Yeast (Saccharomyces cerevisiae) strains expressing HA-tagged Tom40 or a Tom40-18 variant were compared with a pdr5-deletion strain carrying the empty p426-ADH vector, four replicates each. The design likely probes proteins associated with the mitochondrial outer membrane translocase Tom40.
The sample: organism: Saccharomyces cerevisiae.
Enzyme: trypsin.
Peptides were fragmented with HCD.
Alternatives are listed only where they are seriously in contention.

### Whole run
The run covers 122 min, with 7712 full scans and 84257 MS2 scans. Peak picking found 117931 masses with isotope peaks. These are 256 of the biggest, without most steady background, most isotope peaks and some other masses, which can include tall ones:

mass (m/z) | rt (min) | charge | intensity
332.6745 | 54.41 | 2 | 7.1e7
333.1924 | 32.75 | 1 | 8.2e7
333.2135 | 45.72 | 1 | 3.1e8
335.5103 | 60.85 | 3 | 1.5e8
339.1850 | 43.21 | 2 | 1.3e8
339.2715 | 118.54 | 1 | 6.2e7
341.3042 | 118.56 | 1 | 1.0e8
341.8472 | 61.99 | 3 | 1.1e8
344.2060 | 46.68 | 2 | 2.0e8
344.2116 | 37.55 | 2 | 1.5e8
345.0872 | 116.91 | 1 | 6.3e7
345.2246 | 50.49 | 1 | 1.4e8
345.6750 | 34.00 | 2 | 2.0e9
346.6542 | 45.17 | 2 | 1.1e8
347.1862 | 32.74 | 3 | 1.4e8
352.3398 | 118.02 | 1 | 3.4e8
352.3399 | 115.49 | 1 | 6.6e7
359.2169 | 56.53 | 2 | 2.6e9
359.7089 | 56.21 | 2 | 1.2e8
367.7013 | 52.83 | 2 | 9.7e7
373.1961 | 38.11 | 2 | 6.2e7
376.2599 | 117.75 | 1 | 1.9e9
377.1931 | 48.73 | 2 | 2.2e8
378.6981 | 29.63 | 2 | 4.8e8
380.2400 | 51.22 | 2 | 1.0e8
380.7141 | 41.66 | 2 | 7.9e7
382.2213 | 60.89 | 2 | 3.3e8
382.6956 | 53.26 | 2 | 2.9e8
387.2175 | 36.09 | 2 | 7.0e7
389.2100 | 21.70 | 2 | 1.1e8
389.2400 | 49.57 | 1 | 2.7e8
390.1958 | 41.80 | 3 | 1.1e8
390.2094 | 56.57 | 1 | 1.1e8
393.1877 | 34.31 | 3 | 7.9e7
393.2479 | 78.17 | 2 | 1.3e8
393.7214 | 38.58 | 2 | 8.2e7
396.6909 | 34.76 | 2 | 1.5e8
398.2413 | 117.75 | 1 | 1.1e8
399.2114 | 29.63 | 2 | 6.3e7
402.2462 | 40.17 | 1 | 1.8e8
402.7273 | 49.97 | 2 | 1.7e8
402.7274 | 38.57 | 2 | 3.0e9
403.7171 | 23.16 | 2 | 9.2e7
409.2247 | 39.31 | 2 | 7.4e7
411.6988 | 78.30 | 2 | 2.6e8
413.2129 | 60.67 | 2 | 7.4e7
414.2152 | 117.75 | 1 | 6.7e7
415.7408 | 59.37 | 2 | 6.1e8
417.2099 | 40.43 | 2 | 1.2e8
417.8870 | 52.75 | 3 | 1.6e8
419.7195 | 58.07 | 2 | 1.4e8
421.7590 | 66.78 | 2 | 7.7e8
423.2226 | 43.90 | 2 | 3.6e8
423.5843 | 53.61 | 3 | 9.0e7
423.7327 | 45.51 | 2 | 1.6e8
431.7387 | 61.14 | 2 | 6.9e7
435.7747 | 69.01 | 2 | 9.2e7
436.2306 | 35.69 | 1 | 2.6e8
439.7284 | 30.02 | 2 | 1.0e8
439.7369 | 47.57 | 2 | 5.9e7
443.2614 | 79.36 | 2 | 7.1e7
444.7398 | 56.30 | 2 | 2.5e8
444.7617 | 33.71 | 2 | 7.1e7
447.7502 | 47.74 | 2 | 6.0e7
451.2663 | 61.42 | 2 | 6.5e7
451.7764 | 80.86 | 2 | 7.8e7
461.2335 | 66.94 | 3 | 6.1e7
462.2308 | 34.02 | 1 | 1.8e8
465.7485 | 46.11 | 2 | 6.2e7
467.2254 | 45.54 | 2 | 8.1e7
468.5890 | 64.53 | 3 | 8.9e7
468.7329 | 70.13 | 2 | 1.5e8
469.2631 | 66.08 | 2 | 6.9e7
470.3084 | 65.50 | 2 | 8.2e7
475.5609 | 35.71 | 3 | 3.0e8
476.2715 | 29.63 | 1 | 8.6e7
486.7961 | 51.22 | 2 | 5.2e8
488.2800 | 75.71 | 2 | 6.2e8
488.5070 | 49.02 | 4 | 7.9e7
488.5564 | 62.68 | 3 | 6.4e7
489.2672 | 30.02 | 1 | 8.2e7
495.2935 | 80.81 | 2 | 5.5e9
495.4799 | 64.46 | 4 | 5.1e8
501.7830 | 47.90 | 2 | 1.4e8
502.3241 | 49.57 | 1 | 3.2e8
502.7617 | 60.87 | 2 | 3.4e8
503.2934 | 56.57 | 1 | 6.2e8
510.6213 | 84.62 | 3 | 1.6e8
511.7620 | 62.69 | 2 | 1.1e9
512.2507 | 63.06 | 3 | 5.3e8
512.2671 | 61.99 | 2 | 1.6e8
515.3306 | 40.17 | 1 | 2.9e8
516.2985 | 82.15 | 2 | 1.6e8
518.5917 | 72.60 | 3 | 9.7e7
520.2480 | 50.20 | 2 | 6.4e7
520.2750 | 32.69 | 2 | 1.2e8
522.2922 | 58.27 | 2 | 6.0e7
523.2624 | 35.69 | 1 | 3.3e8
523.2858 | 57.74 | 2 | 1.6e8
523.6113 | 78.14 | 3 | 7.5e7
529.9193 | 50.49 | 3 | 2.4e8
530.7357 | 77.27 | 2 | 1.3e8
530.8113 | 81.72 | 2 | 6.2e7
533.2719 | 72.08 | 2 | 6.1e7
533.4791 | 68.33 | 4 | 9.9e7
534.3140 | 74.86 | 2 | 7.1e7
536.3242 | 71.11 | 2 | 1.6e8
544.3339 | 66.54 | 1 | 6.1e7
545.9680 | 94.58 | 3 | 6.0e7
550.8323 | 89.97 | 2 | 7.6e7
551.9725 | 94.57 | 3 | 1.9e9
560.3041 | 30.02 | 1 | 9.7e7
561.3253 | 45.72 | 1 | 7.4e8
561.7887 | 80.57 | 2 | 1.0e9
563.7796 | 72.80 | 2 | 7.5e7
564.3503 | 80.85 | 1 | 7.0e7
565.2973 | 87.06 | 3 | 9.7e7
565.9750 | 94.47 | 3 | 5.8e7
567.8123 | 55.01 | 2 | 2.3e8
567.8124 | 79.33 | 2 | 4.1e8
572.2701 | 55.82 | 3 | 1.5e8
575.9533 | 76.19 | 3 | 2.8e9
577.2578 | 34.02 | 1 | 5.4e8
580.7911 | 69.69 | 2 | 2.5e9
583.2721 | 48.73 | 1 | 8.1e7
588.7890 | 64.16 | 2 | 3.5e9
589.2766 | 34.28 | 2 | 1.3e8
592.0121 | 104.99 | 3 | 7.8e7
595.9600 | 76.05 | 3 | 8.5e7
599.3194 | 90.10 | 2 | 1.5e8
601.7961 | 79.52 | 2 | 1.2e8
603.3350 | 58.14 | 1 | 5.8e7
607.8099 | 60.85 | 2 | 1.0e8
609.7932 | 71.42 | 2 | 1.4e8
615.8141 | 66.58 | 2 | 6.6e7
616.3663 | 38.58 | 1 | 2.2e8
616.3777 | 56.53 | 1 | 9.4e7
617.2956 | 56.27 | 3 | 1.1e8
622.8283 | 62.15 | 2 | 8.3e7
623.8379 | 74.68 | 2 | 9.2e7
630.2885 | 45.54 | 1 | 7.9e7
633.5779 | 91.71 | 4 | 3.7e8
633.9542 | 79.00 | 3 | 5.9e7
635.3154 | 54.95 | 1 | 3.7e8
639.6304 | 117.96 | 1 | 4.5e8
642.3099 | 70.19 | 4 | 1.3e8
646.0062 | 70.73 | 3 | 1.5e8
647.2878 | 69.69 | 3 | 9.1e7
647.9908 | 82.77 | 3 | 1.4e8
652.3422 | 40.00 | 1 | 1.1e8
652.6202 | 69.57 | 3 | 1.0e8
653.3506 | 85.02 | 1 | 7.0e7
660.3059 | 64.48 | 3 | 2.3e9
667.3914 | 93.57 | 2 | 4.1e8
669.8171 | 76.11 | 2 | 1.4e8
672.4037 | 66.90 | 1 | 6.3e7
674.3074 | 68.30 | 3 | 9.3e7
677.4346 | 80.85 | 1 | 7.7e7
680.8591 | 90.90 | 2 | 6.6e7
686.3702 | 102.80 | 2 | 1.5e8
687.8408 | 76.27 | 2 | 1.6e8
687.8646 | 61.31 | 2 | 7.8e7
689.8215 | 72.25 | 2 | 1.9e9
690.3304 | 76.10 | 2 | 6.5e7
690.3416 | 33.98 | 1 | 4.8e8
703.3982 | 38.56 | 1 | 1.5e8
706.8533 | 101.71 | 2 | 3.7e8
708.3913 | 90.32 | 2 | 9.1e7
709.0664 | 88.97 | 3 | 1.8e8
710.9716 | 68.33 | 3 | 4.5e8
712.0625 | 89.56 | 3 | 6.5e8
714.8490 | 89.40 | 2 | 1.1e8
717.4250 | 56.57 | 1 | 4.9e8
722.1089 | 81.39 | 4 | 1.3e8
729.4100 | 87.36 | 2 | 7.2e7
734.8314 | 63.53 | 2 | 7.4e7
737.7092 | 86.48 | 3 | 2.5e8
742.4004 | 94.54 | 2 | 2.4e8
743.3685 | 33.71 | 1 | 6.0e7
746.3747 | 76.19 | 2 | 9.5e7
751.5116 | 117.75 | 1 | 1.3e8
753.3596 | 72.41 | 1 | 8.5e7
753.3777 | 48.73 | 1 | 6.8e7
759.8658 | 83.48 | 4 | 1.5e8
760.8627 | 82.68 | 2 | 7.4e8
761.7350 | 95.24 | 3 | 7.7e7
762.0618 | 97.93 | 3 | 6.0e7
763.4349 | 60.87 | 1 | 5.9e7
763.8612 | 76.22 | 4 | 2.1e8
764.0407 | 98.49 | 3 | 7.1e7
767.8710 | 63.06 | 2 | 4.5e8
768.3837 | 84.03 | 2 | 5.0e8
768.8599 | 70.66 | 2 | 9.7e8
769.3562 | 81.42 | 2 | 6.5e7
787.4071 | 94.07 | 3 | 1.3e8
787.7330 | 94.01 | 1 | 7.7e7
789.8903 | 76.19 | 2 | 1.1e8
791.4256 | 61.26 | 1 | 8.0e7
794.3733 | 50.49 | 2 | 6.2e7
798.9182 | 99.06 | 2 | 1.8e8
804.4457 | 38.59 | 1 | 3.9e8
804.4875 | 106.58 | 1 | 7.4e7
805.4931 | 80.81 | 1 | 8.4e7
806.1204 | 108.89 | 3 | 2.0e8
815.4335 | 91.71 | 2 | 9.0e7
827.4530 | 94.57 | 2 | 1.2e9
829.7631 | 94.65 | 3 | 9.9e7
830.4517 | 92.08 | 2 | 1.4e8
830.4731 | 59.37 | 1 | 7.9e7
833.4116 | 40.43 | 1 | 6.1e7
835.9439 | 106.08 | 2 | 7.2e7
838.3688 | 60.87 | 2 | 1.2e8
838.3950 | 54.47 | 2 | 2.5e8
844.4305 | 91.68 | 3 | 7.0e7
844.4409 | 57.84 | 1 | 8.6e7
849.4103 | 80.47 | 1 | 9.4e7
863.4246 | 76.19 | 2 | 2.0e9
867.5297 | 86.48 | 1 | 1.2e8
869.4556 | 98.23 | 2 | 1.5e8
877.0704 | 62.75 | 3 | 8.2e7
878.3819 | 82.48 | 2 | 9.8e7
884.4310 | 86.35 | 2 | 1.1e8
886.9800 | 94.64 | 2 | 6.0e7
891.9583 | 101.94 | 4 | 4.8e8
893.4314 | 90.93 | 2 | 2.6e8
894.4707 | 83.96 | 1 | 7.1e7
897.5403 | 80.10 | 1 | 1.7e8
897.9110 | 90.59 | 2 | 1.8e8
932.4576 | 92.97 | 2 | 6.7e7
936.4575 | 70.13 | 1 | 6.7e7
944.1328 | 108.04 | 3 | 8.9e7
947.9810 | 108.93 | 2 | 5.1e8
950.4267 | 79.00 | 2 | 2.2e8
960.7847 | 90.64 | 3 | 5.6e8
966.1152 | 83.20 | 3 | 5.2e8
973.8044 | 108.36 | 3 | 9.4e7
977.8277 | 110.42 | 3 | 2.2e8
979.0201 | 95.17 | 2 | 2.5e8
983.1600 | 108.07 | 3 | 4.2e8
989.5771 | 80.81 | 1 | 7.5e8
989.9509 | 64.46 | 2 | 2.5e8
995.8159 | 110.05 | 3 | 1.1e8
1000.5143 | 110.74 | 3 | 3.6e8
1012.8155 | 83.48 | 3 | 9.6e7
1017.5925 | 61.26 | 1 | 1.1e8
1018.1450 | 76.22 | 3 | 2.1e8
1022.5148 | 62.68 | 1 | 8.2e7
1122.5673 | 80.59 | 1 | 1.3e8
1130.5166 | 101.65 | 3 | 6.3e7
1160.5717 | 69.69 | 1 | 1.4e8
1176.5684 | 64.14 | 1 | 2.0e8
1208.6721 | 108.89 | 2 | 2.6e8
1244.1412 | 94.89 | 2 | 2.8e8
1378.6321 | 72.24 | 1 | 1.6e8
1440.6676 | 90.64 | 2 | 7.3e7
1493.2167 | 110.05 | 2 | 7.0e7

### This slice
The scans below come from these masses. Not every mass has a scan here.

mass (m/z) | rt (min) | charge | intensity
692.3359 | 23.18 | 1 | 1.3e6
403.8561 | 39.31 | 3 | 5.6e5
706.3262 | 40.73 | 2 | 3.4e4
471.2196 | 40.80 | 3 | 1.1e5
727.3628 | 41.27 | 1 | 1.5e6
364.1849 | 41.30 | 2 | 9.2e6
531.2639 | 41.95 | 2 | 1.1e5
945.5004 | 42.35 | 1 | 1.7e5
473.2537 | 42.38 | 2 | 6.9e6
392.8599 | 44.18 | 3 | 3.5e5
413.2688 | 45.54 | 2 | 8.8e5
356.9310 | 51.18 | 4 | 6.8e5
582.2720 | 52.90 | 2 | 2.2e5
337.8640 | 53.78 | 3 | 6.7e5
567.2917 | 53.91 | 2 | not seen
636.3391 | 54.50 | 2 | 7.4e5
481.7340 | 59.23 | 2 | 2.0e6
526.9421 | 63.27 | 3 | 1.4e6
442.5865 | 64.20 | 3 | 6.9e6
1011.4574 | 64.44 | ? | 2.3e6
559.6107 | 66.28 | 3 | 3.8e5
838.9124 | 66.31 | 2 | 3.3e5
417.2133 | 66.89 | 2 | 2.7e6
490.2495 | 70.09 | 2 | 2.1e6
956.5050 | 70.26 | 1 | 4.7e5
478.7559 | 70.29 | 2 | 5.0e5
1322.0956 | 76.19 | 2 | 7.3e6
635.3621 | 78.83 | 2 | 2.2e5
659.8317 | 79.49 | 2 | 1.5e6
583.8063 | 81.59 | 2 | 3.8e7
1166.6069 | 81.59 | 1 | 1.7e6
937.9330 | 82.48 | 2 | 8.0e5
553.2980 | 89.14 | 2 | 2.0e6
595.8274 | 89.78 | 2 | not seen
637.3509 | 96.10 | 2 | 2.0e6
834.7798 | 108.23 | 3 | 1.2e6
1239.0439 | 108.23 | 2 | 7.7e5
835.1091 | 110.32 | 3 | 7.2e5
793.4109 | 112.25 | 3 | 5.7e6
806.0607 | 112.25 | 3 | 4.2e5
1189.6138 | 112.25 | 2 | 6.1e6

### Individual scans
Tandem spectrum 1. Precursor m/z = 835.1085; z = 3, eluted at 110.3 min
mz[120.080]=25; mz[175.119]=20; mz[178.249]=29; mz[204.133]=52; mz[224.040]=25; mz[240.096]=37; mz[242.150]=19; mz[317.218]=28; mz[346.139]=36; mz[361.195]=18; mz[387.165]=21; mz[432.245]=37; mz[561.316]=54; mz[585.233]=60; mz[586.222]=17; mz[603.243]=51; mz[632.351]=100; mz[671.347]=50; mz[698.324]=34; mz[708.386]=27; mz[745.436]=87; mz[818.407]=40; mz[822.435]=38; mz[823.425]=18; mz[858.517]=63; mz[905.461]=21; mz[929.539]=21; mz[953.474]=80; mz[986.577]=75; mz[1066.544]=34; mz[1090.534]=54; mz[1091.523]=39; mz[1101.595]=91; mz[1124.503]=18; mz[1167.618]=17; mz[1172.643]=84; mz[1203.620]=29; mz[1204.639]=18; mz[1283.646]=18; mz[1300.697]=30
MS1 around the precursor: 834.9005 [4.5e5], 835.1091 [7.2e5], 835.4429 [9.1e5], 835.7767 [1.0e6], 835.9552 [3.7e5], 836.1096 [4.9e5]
Candidates: {"KQDWIFSGQLQAN(deam)GALIASLWR": "99%"}
Peaks accounted for:
175.12  y(1)
361.20  y(2)
561.32  y(4)
632.35  y(5)
745.44  y(6)
858.52  y(7)
929.54  y(8)
986.58  y(9)
1101.60  y(10)
1172.64  y(11)
1300.70  y(12)
671.35  b(5)
818.41  b(6)
905.46  b(7)
1090.53  b(9)
1203.62  b(10)
120.08  b(2)-H2O++
242.15  int. QL

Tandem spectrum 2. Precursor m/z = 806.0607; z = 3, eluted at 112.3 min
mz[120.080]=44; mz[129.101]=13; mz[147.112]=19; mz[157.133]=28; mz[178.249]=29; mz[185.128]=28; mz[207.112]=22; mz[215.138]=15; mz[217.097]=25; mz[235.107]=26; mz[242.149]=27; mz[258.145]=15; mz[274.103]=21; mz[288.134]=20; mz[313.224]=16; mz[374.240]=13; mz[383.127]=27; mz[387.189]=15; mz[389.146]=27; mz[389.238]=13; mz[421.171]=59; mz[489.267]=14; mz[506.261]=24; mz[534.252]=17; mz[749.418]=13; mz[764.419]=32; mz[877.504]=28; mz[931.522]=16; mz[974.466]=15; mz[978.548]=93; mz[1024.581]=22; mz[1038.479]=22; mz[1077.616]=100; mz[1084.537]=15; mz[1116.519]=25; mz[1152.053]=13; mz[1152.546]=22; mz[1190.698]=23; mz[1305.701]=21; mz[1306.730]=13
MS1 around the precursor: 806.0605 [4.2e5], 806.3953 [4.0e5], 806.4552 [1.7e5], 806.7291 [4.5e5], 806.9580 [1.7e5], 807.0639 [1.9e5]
Candidates: {"LAGVEVSELIQM(ox)DLDLFDVQK, carrying a calcium ion in place of two protons (+37.947 Da) at an undetermined site": "40%", "none of these": "60%"}
Peaks accounted for:
147.11  y(1)
374.24  y(3)
489.27  y(4)
749.42  y(6)
1038.48  y(17)++
1116.52  y(19)++
1152.05  y(20)++
185.13  b(2)
242.15  b(3)
129.10  y(1)-H2O
258.15  y(2)-NH3
157.13  a(2)
120.08  imm. F
1152.55  y(20)++ M+1

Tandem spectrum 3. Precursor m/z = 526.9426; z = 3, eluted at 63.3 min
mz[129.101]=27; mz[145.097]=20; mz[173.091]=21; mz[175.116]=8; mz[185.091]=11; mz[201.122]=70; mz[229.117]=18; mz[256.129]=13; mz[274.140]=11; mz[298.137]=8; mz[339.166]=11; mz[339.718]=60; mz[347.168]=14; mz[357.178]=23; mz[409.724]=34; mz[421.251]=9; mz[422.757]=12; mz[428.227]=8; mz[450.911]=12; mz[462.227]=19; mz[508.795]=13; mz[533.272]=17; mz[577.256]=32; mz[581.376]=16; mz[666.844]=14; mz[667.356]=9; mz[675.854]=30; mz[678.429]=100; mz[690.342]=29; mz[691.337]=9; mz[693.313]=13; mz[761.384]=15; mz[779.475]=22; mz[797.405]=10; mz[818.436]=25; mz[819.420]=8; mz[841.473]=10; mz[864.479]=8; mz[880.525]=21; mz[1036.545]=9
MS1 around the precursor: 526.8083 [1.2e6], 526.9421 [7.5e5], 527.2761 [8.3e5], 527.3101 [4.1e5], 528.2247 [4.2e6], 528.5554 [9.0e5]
Candidates: {"DISVKW(diox)KIDGTER": "85%", "none of these": "15%"}
Peaks accounted for:
175.12  y(1)
462.23  y(4)
577.26  y(5)
690.34  y(6)
818.44  y(7)
409.72  y(7)++
675.85  y(11)++
229.12  b(2)
761.38  b(6)
666.84  y(11)-H2O++
298.14  b(3)-H2O
201.12  a(2)
533.27  int. SVKW(diox)

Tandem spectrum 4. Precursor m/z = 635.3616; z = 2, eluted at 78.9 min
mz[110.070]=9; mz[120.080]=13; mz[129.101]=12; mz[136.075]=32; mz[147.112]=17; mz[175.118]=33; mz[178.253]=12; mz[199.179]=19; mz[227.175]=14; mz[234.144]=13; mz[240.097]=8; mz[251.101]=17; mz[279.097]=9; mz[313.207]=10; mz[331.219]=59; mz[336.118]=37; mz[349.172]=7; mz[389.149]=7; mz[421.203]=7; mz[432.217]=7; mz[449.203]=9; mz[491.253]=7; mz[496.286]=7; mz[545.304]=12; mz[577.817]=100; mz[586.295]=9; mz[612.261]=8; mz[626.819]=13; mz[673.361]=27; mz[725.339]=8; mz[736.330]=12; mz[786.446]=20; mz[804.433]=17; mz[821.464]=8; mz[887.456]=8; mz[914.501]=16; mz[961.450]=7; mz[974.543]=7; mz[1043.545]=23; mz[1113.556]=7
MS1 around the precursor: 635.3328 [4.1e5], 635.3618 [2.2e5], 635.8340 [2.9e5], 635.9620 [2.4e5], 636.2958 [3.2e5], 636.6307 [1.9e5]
Candidates: {"LLEQIQLQER": "99%"}
Peaks accounted for:
175.12  y(1)
432.22  y(3)
545.30  y(4)
673.36  y(5)
786.45  y(6)
914.50  y(7)
1043.55  y(8)
227.18  b(2)
821.46  b(7)-NH3
199.18  a(2)

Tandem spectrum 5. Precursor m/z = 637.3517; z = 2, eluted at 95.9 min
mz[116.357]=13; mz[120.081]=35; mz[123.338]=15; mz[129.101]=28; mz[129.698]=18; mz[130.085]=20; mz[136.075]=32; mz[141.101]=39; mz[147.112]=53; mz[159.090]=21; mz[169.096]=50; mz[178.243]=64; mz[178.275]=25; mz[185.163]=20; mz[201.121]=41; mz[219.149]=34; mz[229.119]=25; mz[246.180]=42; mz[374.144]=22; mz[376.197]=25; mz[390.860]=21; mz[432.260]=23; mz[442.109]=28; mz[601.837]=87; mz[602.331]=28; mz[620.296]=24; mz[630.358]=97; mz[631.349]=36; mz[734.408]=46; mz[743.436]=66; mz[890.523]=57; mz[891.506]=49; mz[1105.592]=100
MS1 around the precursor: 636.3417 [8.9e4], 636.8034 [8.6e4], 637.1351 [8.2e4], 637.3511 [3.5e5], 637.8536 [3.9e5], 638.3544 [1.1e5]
Candidates: {"APSQFLPTWVK": "99%"}
Peaks accounted for:
147.11  y(1)
246.18  y(2)
432.26  y(3)
630.36  y(5)
743.44  y(6)
890.52  y(7)
1105.59  y(9)
601.84  y(10)++
169.10  b(2)
129.10  y(1)-H2O
130.09  y(1)-NH3
141.10  a(2)
120.08  imm. F
159.09  imm. W

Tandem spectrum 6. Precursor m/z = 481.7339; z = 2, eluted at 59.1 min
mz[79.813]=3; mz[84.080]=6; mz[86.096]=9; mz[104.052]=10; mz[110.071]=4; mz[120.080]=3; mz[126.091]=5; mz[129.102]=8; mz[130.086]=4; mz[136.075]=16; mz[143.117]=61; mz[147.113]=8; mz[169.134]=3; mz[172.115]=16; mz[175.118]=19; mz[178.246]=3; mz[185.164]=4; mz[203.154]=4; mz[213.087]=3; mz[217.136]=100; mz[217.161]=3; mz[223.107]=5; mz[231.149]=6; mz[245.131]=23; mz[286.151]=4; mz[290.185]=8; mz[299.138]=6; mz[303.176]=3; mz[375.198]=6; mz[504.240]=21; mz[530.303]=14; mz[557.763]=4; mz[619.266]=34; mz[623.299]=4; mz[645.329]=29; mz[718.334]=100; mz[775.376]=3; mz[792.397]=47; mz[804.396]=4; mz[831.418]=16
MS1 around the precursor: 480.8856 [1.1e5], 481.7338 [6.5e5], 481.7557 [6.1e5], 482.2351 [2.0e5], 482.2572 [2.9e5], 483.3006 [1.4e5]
Candidates: {"MIVDEAER": "99%"}
Peaks accounted for:
175.12  y(1)
375.20  y(3)
504.24  y(4)
619.27  y(5)
718.33  y(6)
831.42  y(7)
245.13  b(2)
286.15  y(2)-H2O
217.14  a(2)
86.10  imm. L/I
104.05  imm. M

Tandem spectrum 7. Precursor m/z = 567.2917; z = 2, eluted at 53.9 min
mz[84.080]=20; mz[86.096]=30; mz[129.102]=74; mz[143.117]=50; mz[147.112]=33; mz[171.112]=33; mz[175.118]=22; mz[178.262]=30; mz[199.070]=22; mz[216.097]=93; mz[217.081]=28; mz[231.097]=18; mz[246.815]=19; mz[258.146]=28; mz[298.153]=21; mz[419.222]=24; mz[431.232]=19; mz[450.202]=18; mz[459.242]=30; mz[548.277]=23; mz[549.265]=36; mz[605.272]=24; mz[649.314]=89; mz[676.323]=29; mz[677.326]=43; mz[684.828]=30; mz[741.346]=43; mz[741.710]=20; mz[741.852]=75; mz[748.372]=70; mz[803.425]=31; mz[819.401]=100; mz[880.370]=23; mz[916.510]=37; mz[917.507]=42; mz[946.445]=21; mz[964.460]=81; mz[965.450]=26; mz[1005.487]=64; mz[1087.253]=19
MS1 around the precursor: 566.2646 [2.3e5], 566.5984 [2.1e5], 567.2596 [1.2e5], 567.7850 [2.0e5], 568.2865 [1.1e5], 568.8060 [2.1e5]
Candidates: {"KWAAAGVC[+71.0371]EK": "90%"}
Peaks accounted for:
147.11  y(1)
450.20  y(3)
549.27  y(4)
677.33  y(6)
748.37  y(7)
819.40  y(8)
1005.49  y(9)
129.10  y(1)-H2O
258.15  y(2)-H2O
298.15  b(2)-NH3
84.08  imm. K-NH3

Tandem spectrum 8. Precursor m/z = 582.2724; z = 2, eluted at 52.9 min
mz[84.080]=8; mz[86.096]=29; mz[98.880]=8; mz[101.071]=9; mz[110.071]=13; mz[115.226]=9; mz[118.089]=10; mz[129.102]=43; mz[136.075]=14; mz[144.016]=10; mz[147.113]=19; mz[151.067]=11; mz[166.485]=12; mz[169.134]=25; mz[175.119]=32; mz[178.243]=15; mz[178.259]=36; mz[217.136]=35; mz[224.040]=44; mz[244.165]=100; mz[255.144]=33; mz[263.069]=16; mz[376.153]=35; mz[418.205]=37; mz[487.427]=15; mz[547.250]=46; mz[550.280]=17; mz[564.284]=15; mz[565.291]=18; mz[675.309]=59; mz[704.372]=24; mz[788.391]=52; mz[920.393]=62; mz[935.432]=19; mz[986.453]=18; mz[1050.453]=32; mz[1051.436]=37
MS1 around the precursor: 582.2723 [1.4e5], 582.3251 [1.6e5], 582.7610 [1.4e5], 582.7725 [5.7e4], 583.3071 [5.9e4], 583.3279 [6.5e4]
Candidates: {"IDM(ox)LQEGGER": "99%"}
Peaks accounted for:
175.12  y(1)
418.21  y(4)
547.25  y(5)
675.31  y(6)
788.39  y(7)
935.43  y(8)
1050.45  y(9)
376.15  b(3)
986.45  y(9)-CH4SO
86.10  imm. L/I
101.07  imm. Q

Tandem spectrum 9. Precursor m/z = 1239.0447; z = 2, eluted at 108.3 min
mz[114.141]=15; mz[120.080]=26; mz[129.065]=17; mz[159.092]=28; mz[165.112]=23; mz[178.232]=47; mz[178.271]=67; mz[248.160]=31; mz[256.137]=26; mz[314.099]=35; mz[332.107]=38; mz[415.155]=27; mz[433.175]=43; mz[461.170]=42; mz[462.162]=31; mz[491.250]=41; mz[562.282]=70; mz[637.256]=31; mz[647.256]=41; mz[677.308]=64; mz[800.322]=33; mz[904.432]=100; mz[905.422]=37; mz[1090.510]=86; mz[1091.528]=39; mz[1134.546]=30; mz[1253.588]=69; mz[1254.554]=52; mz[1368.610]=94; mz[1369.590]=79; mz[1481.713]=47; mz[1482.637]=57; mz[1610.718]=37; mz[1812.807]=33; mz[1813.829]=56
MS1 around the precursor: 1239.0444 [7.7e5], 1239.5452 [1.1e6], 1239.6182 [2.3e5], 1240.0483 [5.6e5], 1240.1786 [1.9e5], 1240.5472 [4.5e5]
Candidates: {"EDSFWTTELDYWNLDANETK": "99%"}
Peaks accounted for:
248.16  y(2)
491.25  y(4)
562.28  y(5)
677.31  y(6)
904.43  y(8)
1090.51  y(9)
1253.59  y(10)
1368.61  y(11)
1481.71  y(12)
1610.72  y(13)
1812.81  y(15)
332.11  b(3)
314.10  b(3)-H2O
461.17  b(4)-H2O
647.26  b(5)-H2O
120.08  imm. F
159.09  imm. W

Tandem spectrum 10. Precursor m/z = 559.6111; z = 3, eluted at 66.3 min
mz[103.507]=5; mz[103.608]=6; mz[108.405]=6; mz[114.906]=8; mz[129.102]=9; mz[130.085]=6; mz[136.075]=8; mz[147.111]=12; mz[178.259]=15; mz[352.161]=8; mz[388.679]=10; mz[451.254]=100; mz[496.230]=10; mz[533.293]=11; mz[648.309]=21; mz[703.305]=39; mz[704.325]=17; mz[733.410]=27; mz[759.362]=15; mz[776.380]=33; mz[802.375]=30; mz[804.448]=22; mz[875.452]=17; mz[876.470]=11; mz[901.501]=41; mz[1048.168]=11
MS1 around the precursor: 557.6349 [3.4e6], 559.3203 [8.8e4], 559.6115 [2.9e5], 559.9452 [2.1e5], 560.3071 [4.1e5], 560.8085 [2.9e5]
Candidates: {"KMEAQDVVQDDALSK": "90%"}
Peaks accounted for:
147.11  y(1)
533.29  y(5)
648.31  y(6)
776.38  y(7)
875.45  y(8)
703.31  b(6)
352.16  b(6)++
802.38  b(7)
129.10  y(1)-H2O
130.09  y(1)-NH3
759.36  y(7)-NH3

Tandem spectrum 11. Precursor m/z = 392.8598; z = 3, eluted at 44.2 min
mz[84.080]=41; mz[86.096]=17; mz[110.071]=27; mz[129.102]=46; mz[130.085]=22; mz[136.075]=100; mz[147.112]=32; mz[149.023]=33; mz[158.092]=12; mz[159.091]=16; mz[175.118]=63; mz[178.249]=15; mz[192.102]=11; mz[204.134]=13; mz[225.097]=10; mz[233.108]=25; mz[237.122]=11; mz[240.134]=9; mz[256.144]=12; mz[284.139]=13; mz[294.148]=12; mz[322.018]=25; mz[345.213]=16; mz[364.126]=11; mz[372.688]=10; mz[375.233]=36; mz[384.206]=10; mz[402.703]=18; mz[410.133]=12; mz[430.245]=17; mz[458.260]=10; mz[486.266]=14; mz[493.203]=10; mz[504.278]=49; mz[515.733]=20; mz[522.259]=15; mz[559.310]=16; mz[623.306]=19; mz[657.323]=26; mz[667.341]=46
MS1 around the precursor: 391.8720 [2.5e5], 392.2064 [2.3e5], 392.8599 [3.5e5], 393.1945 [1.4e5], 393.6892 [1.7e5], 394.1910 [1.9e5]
Candidates: {"KEDHYESLR": "99%"}
Peaks accounted for:
175.12  y(1)
375.23  y(3)
504.28  y(4)
667.34  y(5)
402.70  y(6)++
158.09  y(1)-NH3
486.27  y(4)-H2O
515.73  y(8)-H2O++
240.13  b(2)-H2O
493.20  b(4)-NH3
84.08  imm. K-NH3
86.10  imm. L/I
110.07  imm. H
136.08  imm. Y

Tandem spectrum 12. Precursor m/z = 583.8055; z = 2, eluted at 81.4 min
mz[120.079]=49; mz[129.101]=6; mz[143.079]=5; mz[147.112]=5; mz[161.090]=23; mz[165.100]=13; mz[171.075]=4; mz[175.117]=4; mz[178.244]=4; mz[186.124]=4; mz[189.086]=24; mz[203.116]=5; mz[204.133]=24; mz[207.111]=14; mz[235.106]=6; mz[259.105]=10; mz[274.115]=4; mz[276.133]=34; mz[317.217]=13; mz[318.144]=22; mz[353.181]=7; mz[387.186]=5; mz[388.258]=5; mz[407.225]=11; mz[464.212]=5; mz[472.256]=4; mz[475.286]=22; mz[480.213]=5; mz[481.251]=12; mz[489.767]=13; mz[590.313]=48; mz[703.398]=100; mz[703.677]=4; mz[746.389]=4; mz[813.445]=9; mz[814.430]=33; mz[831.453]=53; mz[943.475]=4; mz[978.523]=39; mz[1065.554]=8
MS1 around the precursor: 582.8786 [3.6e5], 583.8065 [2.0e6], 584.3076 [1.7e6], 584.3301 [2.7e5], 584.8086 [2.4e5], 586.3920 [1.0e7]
Candidates: {"TSFQLDSALGK": "99%"}
Peaks accounted for:
147.11  y(1)
204.13  y(2)
317.22  y(3)
388.26  y(4)
475.29  y(5)
590.31  y(6)
703.40  y(7)
831.45  y(8)
978.52  y(9)
489.77  y(9)++
1065.55  y(10)
189.09  b(2)
464.21  b(4)
129.10  y(1)-H2O
186.12  y(2)-H2O
813.45  y(8)-H2O
814.43  y(8)-NH3
407.23  y(8)-H2O++
481.25  y(9)-NH3++
171.08  b(2)-H2O
318.14  b(3)-H2O
161.09  a(2)
207.11  int. SF-CO
235.11  int. SF
276.13  int. FQ
387.19  int. LDSA
120.08  imm. F

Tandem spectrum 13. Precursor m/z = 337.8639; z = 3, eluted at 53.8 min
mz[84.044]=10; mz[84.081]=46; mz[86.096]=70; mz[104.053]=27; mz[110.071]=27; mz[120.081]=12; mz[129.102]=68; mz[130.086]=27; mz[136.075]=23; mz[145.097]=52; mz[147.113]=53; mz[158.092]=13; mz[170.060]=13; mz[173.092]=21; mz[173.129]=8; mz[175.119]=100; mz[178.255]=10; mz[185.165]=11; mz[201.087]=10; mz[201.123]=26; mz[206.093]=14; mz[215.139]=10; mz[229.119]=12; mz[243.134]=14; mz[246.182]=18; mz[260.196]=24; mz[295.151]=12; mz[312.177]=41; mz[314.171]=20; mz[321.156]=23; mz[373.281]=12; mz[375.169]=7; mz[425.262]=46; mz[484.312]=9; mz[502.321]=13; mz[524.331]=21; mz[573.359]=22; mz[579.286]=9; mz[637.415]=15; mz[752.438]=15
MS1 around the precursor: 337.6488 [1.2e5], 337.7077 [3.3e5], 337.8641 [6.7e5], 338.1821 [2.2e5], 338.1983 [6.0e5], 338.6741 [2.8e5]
Candidates: {"MKDLVIHR": "98%"}
Peaks accounted for:
175.12  y(1)
312.18  y(2)
425.26  y(3)
524.33  y(4)
637.42  y(5)
752.44  y(6)
375.17  b(3)
158.09  y(1)-NH3
295.15  y(2)-NH3
201.12  int. DL-CO
229.12  int. DL
84.08  imm. K-NH3
86.10  imm. L/I
104.05  imm. M
110.07  imm. H

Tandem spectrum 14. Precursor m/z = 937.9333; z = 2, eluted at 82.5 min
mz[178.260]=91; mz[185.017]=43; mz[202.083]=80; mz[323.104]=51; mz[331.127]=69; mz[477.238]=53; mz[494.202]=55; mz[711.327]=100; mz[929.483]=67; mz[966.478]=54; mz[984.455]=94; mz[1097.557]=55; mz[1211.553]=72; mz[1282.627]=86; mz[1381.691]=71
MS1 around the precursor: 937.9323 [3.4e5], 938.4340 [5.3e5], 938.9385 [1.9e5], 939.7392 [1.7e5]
Candidates: {"SNEYVANIC[+71.0371]VYADQSK": "90%"}
Peaks accounted for:
477.24  y(4)
711.33  y(6)
984.46  y(8)
1097.56  y(9)
1211.55  y(10)
1282.63  y(11)
1381.69  y(12)
202.08  b(2)
331.13  b(3)

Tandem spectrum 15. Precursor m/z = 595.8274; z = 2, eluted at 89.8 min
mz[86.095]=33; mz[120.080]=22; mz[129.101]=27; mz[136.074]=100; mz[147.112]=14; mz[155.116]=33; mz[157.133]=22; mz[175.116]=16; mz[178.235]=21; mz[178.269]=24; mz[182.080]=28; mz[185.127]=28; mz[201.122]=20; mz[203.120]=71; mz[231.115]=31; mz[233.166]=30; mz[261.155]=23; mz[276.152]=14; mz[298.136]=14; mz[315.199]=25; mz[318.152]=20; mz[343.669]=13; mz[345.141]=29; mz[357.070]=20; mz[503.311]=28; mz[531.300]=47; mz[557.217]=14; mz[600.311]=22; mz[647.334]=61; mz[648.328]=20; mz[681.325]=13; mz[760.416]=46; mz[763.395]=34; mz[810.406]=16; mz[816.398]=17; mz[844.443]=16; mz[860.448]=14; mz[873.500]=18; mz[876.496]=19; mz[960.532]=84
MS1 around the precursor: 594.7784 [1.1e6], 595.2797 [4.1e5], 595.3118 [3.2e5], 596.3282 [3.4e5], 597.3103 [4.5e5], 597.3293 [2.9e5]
Candidates: {"VMSLLGTIDNK": "99%"}
Peaks accounted for:
147.11  y(1)
261.16  y(2)
647.33  y(6)
760.42  y(7)
873.50  y(8)
960.53  y(9)
231.12  b(2)
129.10  y(1)-H2O
203.12  a(2)
86.10  imm. L/I

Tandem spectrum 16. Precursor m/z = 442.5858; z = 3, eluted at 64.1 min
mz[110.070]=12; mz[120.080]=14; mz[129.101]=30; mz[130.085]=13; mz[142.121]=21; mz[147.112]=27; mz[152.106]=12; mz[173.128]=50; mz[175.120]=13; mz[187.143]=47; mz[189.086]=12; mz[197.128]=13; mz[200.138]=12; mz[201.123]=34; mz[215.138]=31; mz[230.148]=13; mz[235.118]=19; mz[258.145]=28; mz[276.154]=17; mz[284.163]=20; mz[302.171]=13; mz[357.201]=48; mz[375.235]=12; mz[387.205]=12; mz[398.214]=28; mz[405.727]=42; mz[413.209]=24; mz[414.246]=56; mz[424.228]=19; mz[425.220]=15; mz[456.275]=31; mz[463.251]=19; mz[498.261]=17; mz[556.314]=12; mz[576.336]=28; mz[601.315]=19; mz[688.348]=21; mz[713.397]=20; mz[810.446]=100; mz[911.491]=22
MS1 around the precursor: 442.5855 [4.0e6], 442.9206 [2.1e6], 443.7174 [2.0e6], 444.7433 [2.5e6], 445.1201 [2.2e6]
Candidates: {"LTSITPHLGSATK": "99%"}
Peaks accounted for:
147.11  y(1)
463.25  y(5)
576.34  y(6)
713.40  y(7)
357.20  y(7)++
810.45  y(8)
405.73  y(8)++
911.49  y(9)
556.31  y(11)++
215.14  b(2)
302.17  b(3)
129.10  y(1)-H2O
130.09  y(1)-NH3
230.15  y(2)-H2O
197.13  b(2)-H2O
284.16  b(3)-H2O
187.14  a(2)
173.13  int. SI-CO
189.09  int. TS
201.12  int. SI
235.12  int. PH
258.15  int. LGS
110.07  imm. H

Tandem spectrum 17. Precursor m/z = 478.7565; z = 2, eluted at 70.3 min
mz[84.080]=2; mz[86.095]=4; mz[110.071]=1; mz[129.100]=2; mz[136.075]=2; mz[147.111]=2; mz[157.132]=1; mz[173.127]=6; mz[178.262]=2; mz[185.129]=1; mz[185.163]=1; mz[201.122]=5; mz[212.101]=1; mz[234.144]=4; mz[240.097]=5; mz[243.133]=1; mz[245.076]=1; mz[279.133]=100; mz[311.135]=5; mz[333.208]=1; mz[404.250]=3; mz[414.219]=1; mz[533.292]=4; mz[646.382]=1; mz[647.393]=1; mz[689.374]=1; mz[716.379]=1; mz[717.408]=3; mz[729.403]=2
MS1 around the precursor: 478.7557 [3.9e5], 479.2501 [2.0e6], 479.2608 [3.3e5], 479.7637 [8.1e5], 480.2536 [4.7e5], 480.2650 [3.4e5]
Candidates: {"(pyro)-QQALEAVSK": "99%"}
Peaks accounted for:
147.11  y(1)
234.14  y(2)
333.21  y(3)
404.25  y(4)
533.29  y(5)
646.38  y(6)
717.41  y(7)
240.10  b(2)
311.14  b(3)
129.10  y(1)-H2O
212.10  a(2)
84.08  imm. K-NH3
86.10  imm. L/I

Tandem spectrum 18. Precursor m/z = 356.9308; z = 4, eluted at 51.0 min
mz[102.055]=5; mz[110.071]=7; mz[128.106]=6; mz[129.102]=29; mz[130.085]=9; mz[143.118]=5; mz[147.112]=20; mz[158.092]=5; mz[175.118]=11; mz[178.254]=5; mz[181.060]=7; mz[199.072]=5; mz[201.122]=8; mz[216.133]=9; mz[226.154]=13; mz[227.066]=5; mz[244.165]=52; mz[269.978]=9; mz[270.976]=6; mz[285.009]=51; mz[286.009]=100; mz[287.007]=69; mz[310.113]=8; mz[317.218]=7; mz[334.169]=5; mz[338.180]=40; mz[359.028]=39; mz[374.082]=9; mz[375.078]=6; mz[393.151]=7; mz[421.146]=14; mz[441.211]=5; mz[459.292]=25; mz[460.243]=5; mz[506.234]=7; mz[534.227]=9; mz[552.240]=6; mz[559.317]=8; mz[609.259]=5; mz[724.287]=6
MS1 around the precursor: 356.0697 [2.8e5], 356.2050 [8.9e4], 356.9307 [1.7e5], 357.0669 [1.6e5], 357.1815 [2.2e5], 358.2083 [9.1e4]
Candidates: {"EDGHLEDGLSKPK": "90%"}
Peaks accounted for:
147.11  y(1)
244.17  y(2)
459.29  y(4)
552.24  b(5)
129.10  y(1)-H2O
130.09  y(1)-NH3
226.15  y(2)-H2O
227.07  b(2)-H2O
421.15  b(4)-H2O
534.23  b(5)-H2O
102.06  a(1)
310.11  int. DGH
110.07  imm. H

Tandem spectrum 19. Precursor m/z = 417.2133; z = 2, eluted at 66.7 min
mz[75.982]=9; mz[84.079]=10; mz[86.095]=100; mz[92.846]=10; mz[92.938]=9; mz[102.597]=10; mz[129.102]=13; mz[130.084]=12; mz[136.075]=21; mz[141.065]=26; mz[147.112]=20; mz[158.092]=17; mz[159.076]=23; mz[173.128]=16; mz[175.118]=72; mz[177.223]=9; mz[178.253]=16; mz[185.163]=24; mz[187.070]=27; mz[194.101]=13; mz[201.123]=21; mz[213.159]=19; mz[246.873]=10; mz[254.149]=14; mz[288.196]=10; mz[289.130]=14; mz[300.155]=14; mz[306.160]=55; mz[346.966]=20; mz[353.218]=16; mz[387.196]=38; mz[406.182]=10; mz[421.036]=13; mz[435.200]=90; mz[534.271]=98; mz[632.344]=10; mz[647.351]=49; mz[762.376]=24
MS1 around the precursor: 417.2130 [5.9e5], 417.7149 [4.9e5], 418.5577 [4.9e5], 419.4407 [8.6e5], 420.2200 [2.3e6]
Candidates: {"ADLVEMR": "99%"}
Peaks accounted for:
175.12  y(1)
306.16  y(2)
435.20  y(3)
534.27  y(4)
647.35  y(5)
762.38  y(6)
187.07  b(2)
300.16  b(3)
158.09  y(1)-NH3
289.13  y(2)-NH3
159.08  a(2)
185.16  int. LV-CO
213.16  int. LV
86.10  imm. L/I

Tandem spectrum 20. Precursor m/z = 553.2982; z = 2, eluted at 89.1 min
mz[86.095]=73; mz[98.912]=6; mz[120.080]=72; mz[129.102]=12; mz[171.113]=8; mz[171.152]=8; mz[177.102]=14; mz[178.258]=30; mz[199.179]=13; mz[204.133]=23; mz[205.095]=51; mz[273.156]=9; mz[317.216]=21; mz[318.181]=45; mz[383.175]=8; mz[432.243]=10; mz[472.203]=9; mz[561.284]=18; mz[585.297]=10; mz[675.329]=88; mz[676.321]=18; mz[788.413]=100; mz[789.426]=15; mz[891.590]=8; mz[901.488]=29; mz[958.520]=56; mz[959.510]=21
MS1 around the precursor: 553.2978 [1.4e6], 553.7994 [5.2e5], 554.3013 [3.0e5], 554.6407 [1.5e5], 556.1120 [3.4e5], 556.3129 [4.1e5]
Candidates: {"FGLLNEDLGK": "99%"}
Peaks accounted for:
204.13  y(2)
317.22  y(3)
432.24  y(4)
561.28  y(5)
675.33  y(6)
788.41  y(7)
901.49  y(8)
958.52  y(9)
205.10  b(2)
318.18  b(3)
129.10  y(1)-H2O
177.10  a(2)
171.11  int. GL
472.20  int. LNED
86.10  imm. L/I
120.08  imm. F

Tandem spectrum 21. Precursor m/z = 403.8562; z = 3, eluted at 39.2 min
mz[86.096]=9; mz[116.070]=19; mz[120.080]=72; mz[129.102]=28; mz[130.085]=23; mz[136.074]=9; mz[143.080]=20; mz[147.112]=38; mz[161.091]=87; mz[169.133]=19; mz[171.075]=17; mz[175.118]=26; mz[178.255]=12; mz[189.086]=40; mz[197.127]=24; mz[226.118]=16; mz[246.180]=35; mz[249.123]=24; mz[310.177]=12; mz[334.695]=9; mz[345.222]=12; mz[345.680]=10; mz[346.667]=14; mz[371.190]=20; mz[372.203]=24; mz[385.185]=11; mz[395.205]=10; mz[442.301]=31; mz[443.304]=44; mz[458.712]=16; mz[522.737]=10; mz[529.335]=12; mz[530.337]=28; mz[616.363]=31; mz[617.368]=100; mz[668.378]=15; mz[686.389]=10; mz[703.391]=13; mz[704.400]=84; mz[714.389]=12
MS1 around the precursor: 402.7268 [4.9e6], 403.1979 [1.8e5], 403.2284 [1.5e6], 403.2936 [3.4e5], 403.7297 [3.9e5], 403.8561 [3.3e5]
Candidates: none found

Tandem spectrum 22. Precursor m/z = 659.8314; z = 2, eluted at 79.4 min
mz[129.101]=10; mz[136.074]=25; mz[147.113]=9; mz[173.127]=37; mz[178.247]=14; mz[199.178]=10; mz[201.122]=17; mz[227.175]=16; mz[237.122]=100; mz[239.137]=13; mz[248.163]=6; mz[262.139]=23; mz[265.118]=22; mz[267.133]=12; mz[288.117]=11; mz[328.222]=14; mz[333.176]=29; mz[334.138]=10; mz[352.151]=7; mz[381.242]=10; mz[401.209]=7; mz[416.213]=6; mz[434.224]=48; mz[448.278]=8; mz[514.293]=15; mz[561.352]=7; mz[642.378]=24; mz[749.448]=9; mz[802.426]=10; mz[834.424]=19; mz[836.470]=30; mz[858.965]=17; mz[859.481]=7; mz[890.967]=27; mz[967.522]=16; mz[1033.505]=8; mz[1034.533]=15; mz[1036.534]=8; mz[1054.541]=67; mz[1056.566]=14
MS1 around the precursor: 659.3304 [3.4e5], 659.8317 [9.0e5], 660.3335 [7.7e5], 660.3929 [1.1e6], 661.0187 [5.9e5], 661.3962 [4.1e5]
Candidates: not identified

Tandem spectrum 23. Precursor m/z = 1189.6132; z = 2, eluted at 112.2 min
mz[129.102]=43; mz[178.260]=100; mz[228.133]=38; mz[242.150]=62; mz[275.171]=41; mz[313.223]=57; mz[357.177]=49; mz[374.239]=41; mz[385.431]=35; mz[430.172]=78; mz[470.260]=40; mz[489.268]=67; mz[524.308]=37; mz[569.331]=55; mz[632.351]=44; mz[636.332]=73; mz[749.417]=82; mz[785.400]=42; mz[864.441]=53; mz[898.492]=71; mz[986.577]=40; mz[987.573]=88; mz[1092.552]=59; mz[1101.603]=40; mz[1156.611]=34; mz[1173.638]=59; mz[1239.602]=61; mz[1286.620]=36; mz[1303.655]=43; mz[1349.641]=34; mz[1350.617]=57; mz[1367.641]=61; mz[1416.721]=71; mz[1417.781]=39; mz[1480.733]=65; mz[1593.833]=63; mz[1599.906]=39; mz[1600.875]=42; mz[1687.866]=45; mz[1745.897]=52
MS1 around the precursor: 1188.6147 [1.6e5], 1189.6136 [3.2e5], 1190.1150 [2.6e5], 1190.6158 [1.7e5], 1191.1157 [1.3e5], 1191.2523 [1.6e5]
Candidates: {"LAGVEVSELIQM(ox)DLDLFDVQK": "99%"}
Peaks accounted for:
275.17  y(2)
374.24  y(3)
489.27  y(4)
636.33  y(5)
749.42  y(6)
864.44  y(7)
1092.55  y(9)
1239.60  y(10)
1367.64  y(11)
1480.73  y(12)
1593.83  y(13)
242.15  b(3)
470.26  b(5)
569.33  b(6)
785.40  b(8)
898.49  b(9)
129.10  y(1)-H2O
1303.66  y(11)-CH4SO
1349.64  y(11)-H2O
1350.62  y(11)-NH3
1745.90  y(15)-CH4SO
228.13  int. VQ
357.18  int. AGVE

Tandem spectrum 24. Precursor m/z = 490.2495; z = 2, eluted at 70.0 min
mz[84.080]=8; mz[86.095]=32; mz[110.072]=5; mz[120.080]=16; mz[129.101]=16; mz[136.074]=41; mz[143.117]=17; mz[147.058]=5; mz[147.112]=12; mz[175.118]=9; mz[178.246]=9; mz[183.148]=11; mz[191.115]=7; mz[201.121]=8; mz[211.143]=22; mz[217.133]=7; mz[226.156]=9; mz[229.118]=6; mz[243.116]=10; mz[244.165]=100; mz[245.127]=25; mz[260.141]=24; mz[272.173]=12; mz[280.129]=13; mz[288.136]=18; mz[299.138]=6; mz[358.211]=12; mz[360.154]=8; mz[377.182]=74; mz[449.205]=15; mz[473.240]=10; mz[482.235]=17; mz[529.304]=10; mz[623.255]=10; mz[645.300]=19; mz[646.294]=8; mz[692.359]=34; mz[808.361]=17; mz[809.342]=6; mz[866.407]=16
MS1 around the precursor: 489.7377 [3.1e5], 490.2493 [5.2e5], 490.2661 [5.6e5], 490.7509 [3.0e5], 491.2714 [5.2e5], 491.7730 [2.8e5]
Candidates: {"LC[+71.0371]YGLDPK": "90%"}
Peaks accounted for:
147.11  y(1)
244.17  y(2)
692.36  y(6)
866.41  y(7)
288.14  b(2)
129.10  y(1)-H2O
226.16  y(2)-H2O
260.14  a(2)
201.12  int. LD-CO
229.12  int. LD
449.21  int. YGLD
84.08  imm. K-NH3
86.10  imm. L/I
136.07  imm. Y

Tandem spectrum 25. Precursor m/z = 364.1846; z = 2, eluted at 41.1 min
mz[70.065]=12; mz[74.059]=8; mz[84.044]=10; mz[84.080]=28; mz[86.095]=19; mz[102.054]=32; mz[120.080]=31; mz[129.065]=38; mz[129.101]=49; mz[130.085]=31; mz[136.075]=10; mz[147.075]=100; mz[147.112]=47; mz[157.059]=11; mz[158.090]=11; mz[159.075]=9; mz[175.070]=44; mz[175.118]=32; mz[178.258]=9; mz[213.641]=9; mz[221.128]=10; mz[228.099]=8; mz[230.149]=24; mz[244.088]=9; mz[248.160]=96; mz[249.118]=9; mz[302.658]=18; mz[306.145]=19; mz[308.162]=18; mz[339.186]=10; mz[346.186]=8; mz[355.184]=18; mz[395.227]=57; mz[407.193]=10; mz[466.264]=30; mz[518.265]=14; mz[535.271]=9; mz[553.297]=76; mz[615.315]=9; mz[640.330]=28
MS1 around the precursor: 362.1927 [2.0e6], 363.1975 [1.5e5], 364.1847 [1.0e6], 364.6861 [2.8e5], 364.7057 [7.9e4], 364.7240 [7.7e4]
Candidates: {"SSSAFTK": "99%"}
Peaks accounted for:
147.11  y(1)
248.16  y(2)
395.23  y(3)
466.26  y(4)
553.30  y(5)
640.33  y(6)
175.07  b(2)
129.10  y(1)-H2O
130.09  y(1)-NH3
230.15  y(2)-H2O
157.06  b(2)-H2O
244.09  b(3)-H2O
147.08  a(2)
159.08  int. SA
306.15  int. SAF
407.19  int. SAFT
74.06  imm. T
84.08  imm. K-NH3
120.08  imm. F

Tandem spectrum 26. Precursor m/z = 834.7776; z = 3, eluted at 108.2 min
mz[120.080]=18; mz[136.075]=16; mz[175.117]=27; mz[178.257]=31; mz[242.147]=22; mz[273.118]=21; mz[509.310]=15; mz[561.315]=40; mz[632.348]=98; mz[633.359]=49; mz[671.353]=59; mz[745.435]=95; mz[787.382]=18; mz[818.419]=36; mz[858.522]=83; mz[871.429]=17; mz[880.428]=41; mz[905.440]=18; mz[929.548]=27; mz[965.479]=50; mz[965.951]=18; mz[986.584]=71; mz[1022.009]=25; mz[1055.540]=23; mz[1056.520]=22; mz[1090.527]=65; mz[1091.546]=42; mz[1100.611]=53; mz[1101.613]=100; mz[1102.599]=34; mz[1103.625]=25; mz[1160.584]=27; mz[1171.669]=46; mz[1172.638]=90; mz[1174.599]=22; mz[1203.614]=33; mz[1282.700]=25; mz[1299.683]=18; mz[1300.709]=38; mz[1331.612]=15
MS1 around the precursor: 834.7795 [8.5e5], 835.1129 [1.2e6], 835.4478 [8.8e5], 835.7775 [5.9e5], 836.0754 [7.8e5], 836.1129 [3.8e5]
Against scan 1, the neutral mass is about 0.99 Da lighter. Recurring here: scan 1's b(10), y(1), y(4), y(5), y(6), y(7), y(8) and y(9). Moved by the same mass: scan 1's y(10) to 1100.61, y(11) to 1171.67.
Candidates: {"KQDWIFSGQLQANGALIASLWR": "99%"}
Peaks accounted for:
175.12  y(1)
561.32  y(4)
632.35  y(5)
745.44  y(6)
858.52  y(7)
929.55  y(8)
986.58  y(9)
1100.61  y(10)
1171.67  y(11)
671.35  b(5)
818.42  b(6)
905.44  b(7)
1090.53  b(9)
1203.61  b(10)
787.38  b(14)++
1282.70  y(12)-NH3
120.08  b(2)-H2O++
242.15  int. QL
273.12  int. SGQ

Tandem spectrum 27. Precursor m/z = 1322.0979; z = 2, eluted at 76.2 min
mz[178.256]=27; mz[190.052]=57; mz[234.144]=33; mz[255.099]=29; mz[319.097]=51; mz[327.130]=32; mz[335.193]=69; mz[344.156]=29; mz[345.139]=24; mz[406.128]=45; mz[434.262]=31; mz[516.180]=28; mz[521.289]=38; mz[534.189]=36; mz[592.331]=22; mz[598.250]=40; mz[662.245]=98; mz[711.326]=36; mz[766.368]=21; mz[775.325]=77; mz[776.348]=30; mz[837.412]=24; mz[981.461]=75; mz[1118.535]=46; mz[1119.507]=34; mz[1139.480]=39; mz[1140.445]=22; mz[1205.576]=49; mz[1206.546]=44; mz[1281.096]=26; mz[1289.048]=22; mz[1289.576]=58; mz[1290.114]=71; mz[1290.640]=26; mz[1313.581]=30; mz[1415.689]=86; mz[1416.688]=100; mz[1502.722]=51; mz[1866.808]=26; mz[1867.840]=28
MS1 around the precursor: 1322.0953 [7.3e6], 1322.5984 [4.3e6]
Candidates: {"(ac)-M(ox)ESQQLSQNSPTFHGSAYASVTSK": "90%"}
Peaks accounted for:
234.14  y(2)
335.19  y(3)
434.26  y(4)
521.29  y(5)
592.33  y(6)
190.05  b(1)
319.10  b(2)
406.13  b(3)
534.19  b(4)
662.25  b(5)
775.33  b(6)
255.10  b(2)-CH4SO
516.18  b(4)-H2O
598.25  b(5)-CH4SO
711.33  b(6)-CH4SO
1313.58  parent-NH3++
327.13  int. ESQ-H2O
344.16  int. SQQ
345.14  int. ESQ

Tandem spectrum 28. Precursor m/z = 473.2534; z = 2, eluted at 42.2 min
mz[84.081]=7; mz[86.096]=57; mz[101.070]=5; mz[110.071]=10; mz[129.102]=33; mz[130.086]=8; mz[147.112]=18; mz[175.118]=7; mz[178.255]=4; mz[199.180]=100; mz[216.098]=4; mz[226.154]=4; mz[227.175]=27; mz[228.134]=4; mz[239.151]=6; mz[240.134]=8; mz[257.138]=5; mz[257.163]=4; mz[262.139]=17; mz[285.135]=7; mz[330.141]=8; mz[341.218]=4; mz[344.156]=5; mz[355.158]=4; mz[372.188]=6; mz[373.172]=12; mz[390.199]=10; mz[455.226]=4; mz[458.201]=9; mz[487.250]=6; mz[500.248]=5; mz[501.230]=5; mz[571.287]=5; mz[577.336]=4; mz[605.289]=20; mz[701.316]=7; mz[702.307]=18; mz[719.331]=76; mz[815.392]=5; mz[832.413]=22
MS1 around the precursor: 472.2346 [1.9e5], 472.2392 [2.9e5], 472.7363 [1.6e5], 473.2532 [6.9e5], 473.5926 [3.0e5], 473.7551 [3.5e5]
Candidates: {"LLNSQQKD": "99%"}
Peaks accounted for:
262.14  y(2)
390.20  y(3)
605.29  y(5)
719.33  y(6)
832.41  y(7)
227.18  b(2)
341.22  b(3)
372.19  y(3)-H2O
373.17  y(3)-NH3
500.25  y(4)-H2O
501.23  y(4)-NH3
701.32  y(6)-H2O
702.31  y(6)-NH3
815.39  y(7)-NH3
199.18  a(2)
216.10  int. SQ
228.13  int. LN
330.14  int. NSQ
344.16  int. SQQ
458.20  int. NSQQ
84.08  imm. K-NH3
86.10  imm. L/I
101.07  imm. Q

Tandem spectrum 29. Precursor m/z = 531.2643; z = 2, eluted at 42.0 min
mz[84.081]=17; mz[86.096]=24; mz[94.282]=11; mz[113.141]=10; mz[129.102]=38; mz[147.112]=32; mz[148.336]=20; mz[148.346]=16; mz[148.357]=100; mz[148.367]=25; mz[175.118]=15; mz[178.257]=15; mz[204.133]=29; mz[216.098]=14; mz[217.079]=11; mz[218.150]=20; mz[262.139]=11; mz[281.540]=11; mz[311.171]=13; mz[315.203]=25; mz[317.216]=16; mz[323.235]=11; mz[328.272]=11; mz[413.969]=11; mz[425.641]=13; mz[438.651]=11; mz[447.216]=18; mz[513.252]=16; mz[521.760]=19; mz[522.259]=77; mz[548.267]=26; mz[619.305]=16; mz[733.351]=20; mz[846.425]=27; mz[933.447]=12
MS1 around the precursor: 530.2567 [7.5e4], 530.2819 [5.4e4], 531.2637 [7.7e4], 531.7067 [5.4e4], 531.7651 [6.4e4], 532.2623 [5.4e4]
Candidates: {"QSLNATANDK": "99%"}
Peaks accounted for:
147.11  y(1)
262.14  y(2)
447.22  y(4)
548.27  y(5)
619.31  y(6)
733.35  y(7)
846.43  y(8)
933.45  y(9)
216.10  b(2)
129.10  y(1)-H2O
311.17  b(3)-H2O
522.26  parent-H2O++
84.08  imm. K-NH3
86.10  imm. L/I

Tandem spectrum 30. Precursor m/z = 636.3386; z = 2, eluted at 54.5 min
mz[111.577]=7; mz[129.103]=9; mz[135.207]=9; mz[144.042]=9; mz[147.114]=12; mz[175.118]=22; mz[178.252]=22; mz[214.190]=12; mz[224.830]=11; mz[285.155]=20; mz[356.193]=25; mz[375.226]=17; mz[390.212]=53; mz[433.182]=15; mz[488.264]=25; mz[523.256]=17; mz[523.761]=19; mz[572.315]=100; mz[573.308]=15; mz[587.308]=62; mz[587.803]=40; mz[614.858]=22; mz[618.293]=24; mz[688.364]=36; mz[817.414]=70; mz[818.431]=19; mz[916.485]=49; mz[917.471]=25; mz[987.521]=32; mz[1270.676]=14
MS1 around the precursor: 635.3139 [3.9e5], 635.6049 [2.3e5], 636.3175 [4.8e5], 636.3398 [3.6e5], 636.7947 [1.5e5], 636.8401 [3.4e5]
Candidates: {"VGQAVETVGQAGR": "99%"}
Peaks accounted for:
175.12  y(1)
488.26  y(5)
688.36  y(7)
817.41  y(8)
916.49  y(9)
987.52  y(10)
285.16  b(3)
356.19  b(4)
129.10  a(2)

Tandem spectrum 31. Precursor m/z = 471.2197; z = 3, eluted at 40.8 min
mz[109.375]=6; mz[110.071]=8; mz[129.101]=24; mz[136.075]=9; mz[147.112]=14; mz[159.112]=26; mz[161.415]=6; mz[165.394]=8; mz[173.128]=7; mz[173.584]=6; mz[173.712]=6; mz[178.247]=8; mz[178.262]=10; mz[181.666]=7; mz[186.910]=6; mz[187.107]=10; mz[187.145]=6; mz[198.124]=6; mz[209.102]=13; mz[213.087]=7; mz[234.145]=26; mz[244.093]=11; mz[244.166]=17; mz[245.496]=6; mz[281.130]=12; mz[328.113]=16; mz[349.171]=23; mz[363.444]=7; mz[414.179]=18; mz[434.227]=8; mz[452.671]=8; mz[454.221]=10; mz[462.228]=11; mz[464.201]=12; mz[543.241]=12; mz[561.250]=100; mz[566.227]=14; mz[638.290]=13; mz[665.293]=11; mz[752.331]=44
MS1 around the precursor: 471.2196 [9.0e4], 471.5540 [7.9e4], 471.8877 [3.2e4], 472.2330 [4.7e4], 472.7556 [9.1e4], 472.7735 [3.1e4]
Candidates: {"SVAHNENVPDDSK": "99%"}
Peaks accounted for:
147.11  y(1)
234.15  y(2)
349.17  y(3)
464.20  y(4)
561.25  y(5)
281.13  y(5)++
187.11  b(2)
638.29  b(6)
752.33  b(7)
129.10  y(1)-H2O
543.24  y(5)-H2O
159.11  a(2)
209.10  int. AH
213.09  int. PD
244.09  int. NE
328.11  int. PDD
110.07  imm. H

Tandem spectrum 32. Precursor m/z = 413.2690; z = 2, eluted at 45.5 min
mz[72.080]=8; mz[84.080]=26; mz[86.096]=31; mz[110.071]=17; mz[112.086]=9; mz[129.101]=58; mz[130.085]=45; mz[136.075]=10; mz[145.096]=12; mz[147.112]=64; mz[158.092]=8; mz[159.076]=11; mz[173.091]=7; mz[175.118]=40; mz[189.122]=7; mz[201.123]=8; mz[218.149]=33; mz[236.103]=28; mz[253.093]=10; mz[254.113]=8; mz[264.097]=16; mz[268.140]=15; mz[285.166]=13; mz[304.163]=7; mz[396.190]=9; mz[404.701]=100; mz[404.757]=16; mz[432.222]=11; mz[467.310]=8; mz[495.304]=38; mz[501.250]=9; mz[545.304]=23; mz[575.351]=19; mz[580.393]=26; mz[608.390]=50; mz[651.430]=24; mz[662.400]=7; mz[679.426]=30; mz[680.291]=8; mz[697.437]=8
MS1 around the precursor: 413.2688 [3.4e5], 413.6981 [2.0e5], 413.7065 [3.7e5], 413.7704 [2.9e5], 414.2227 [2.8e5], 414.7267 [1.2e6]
Candidates: {"QRPLLAK": "95%"}
Peaks accounted for:
147.11  y(1)
218.15  y(2)
285.17  b(2)
495.30  b(4)
608.39  b(5)
679.43  b(6)
129.10  y(1)-H2O
130.09  y(1)-NH3
201.12  y(2)-NH3
268.14  b(2)-NH3
662.40  b(6)-NH3
467.31  a(4)
580.39  a(5)
651.43  a(6)
404.76  parent-NH3++
84.08  imm. K-NH3
86.10  imm. L/I
112.09  imm. R-NH3

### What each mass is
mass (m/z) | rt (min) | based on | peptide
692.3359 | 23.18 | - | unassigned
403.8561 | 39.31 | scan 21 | unassigned
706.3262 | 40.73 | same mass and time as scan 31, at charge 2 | SVAHNENVPDDSK
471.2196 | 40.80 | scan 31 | SVAHNENVPDDSK
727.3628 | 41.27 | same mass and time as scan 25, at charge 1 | SSSAFTK
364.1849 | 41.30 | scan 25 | SSSAFTK
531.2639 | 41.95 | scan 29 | QSLNATANDK
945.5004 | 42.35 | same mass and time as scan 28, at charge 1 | LLNSQQKD
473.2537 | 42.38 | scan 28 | LLNSQQKD
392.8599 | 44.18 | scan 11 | KEDHYESLR
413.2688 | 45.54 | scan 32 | QRPLLAK
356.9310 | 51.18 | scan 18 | EDGHLEDGLSKPK
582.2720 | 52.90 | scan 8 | IDM(ox)LQEGGER
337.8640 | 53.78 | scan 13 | MKDLVIHR
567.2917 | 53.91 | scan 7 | KWAAAGVC[+71.0371]EK
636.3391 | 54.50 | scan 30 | VGQAVETVGQAGR
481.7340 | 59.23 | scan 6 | MIVDEAER
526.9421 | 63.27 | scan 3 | DISVKW(diox)KIDGTER
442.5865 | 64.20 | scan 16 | LTSITPHLGSATK
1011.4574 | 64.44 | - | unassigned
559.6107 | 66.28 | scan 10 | KMEAQDVVQDDALSK
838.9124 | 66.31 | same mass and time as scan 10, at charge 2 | KMEAQDVVQDDALSK
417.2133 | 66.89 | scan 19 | ADLVEMR
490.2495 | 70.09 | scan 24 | LC[+71.0371]YGLDPK
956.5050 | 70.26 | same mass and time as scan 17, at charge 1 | (pyro)-QQALEAVSK
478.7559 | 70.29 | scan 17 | (pyro)-QQALEAVSK
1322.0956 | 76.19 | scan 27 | (ac)-M(ox)ESQQLSQNSPTFHGSAYASVTSK
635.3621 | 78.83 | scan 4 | LLEQIQLQER
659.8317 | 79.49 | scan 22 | unassigned
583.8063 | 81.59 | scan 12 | TSFQLDSALGK
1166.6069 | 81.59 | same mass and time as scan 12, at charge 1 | TSFQLDSALGK
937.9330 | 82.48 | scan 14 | SNEYVANIC[+71.0371]VYADQSK
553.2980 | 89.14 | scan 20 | FGLLNEDLGK
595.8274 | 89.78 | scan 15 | VMSLLGTIDNK
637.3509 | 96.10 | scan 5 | APSQFLPTWVK
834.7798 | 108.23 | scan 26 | KQDWIFSGQLQANGALIASLWR
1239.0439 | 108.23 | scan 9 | EDSFWTTELDYWNLDANETK
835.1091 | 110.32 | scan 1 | KQDWIFSGQLQAN(deam)GALIASLWR
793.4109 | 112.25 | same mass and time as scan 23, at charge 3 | LAGVEVSELIQM(ox)DLDLFDVQK
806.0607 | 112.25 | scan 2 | LAGVEVSELIQM(ox)DLDLFDVQK with a calcium ion in place of two protons (+37.947 Da); the site is not settled (only a guess)
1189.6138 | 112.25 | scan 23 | LAGVEVSELIQM(ox)DLDLFDVQK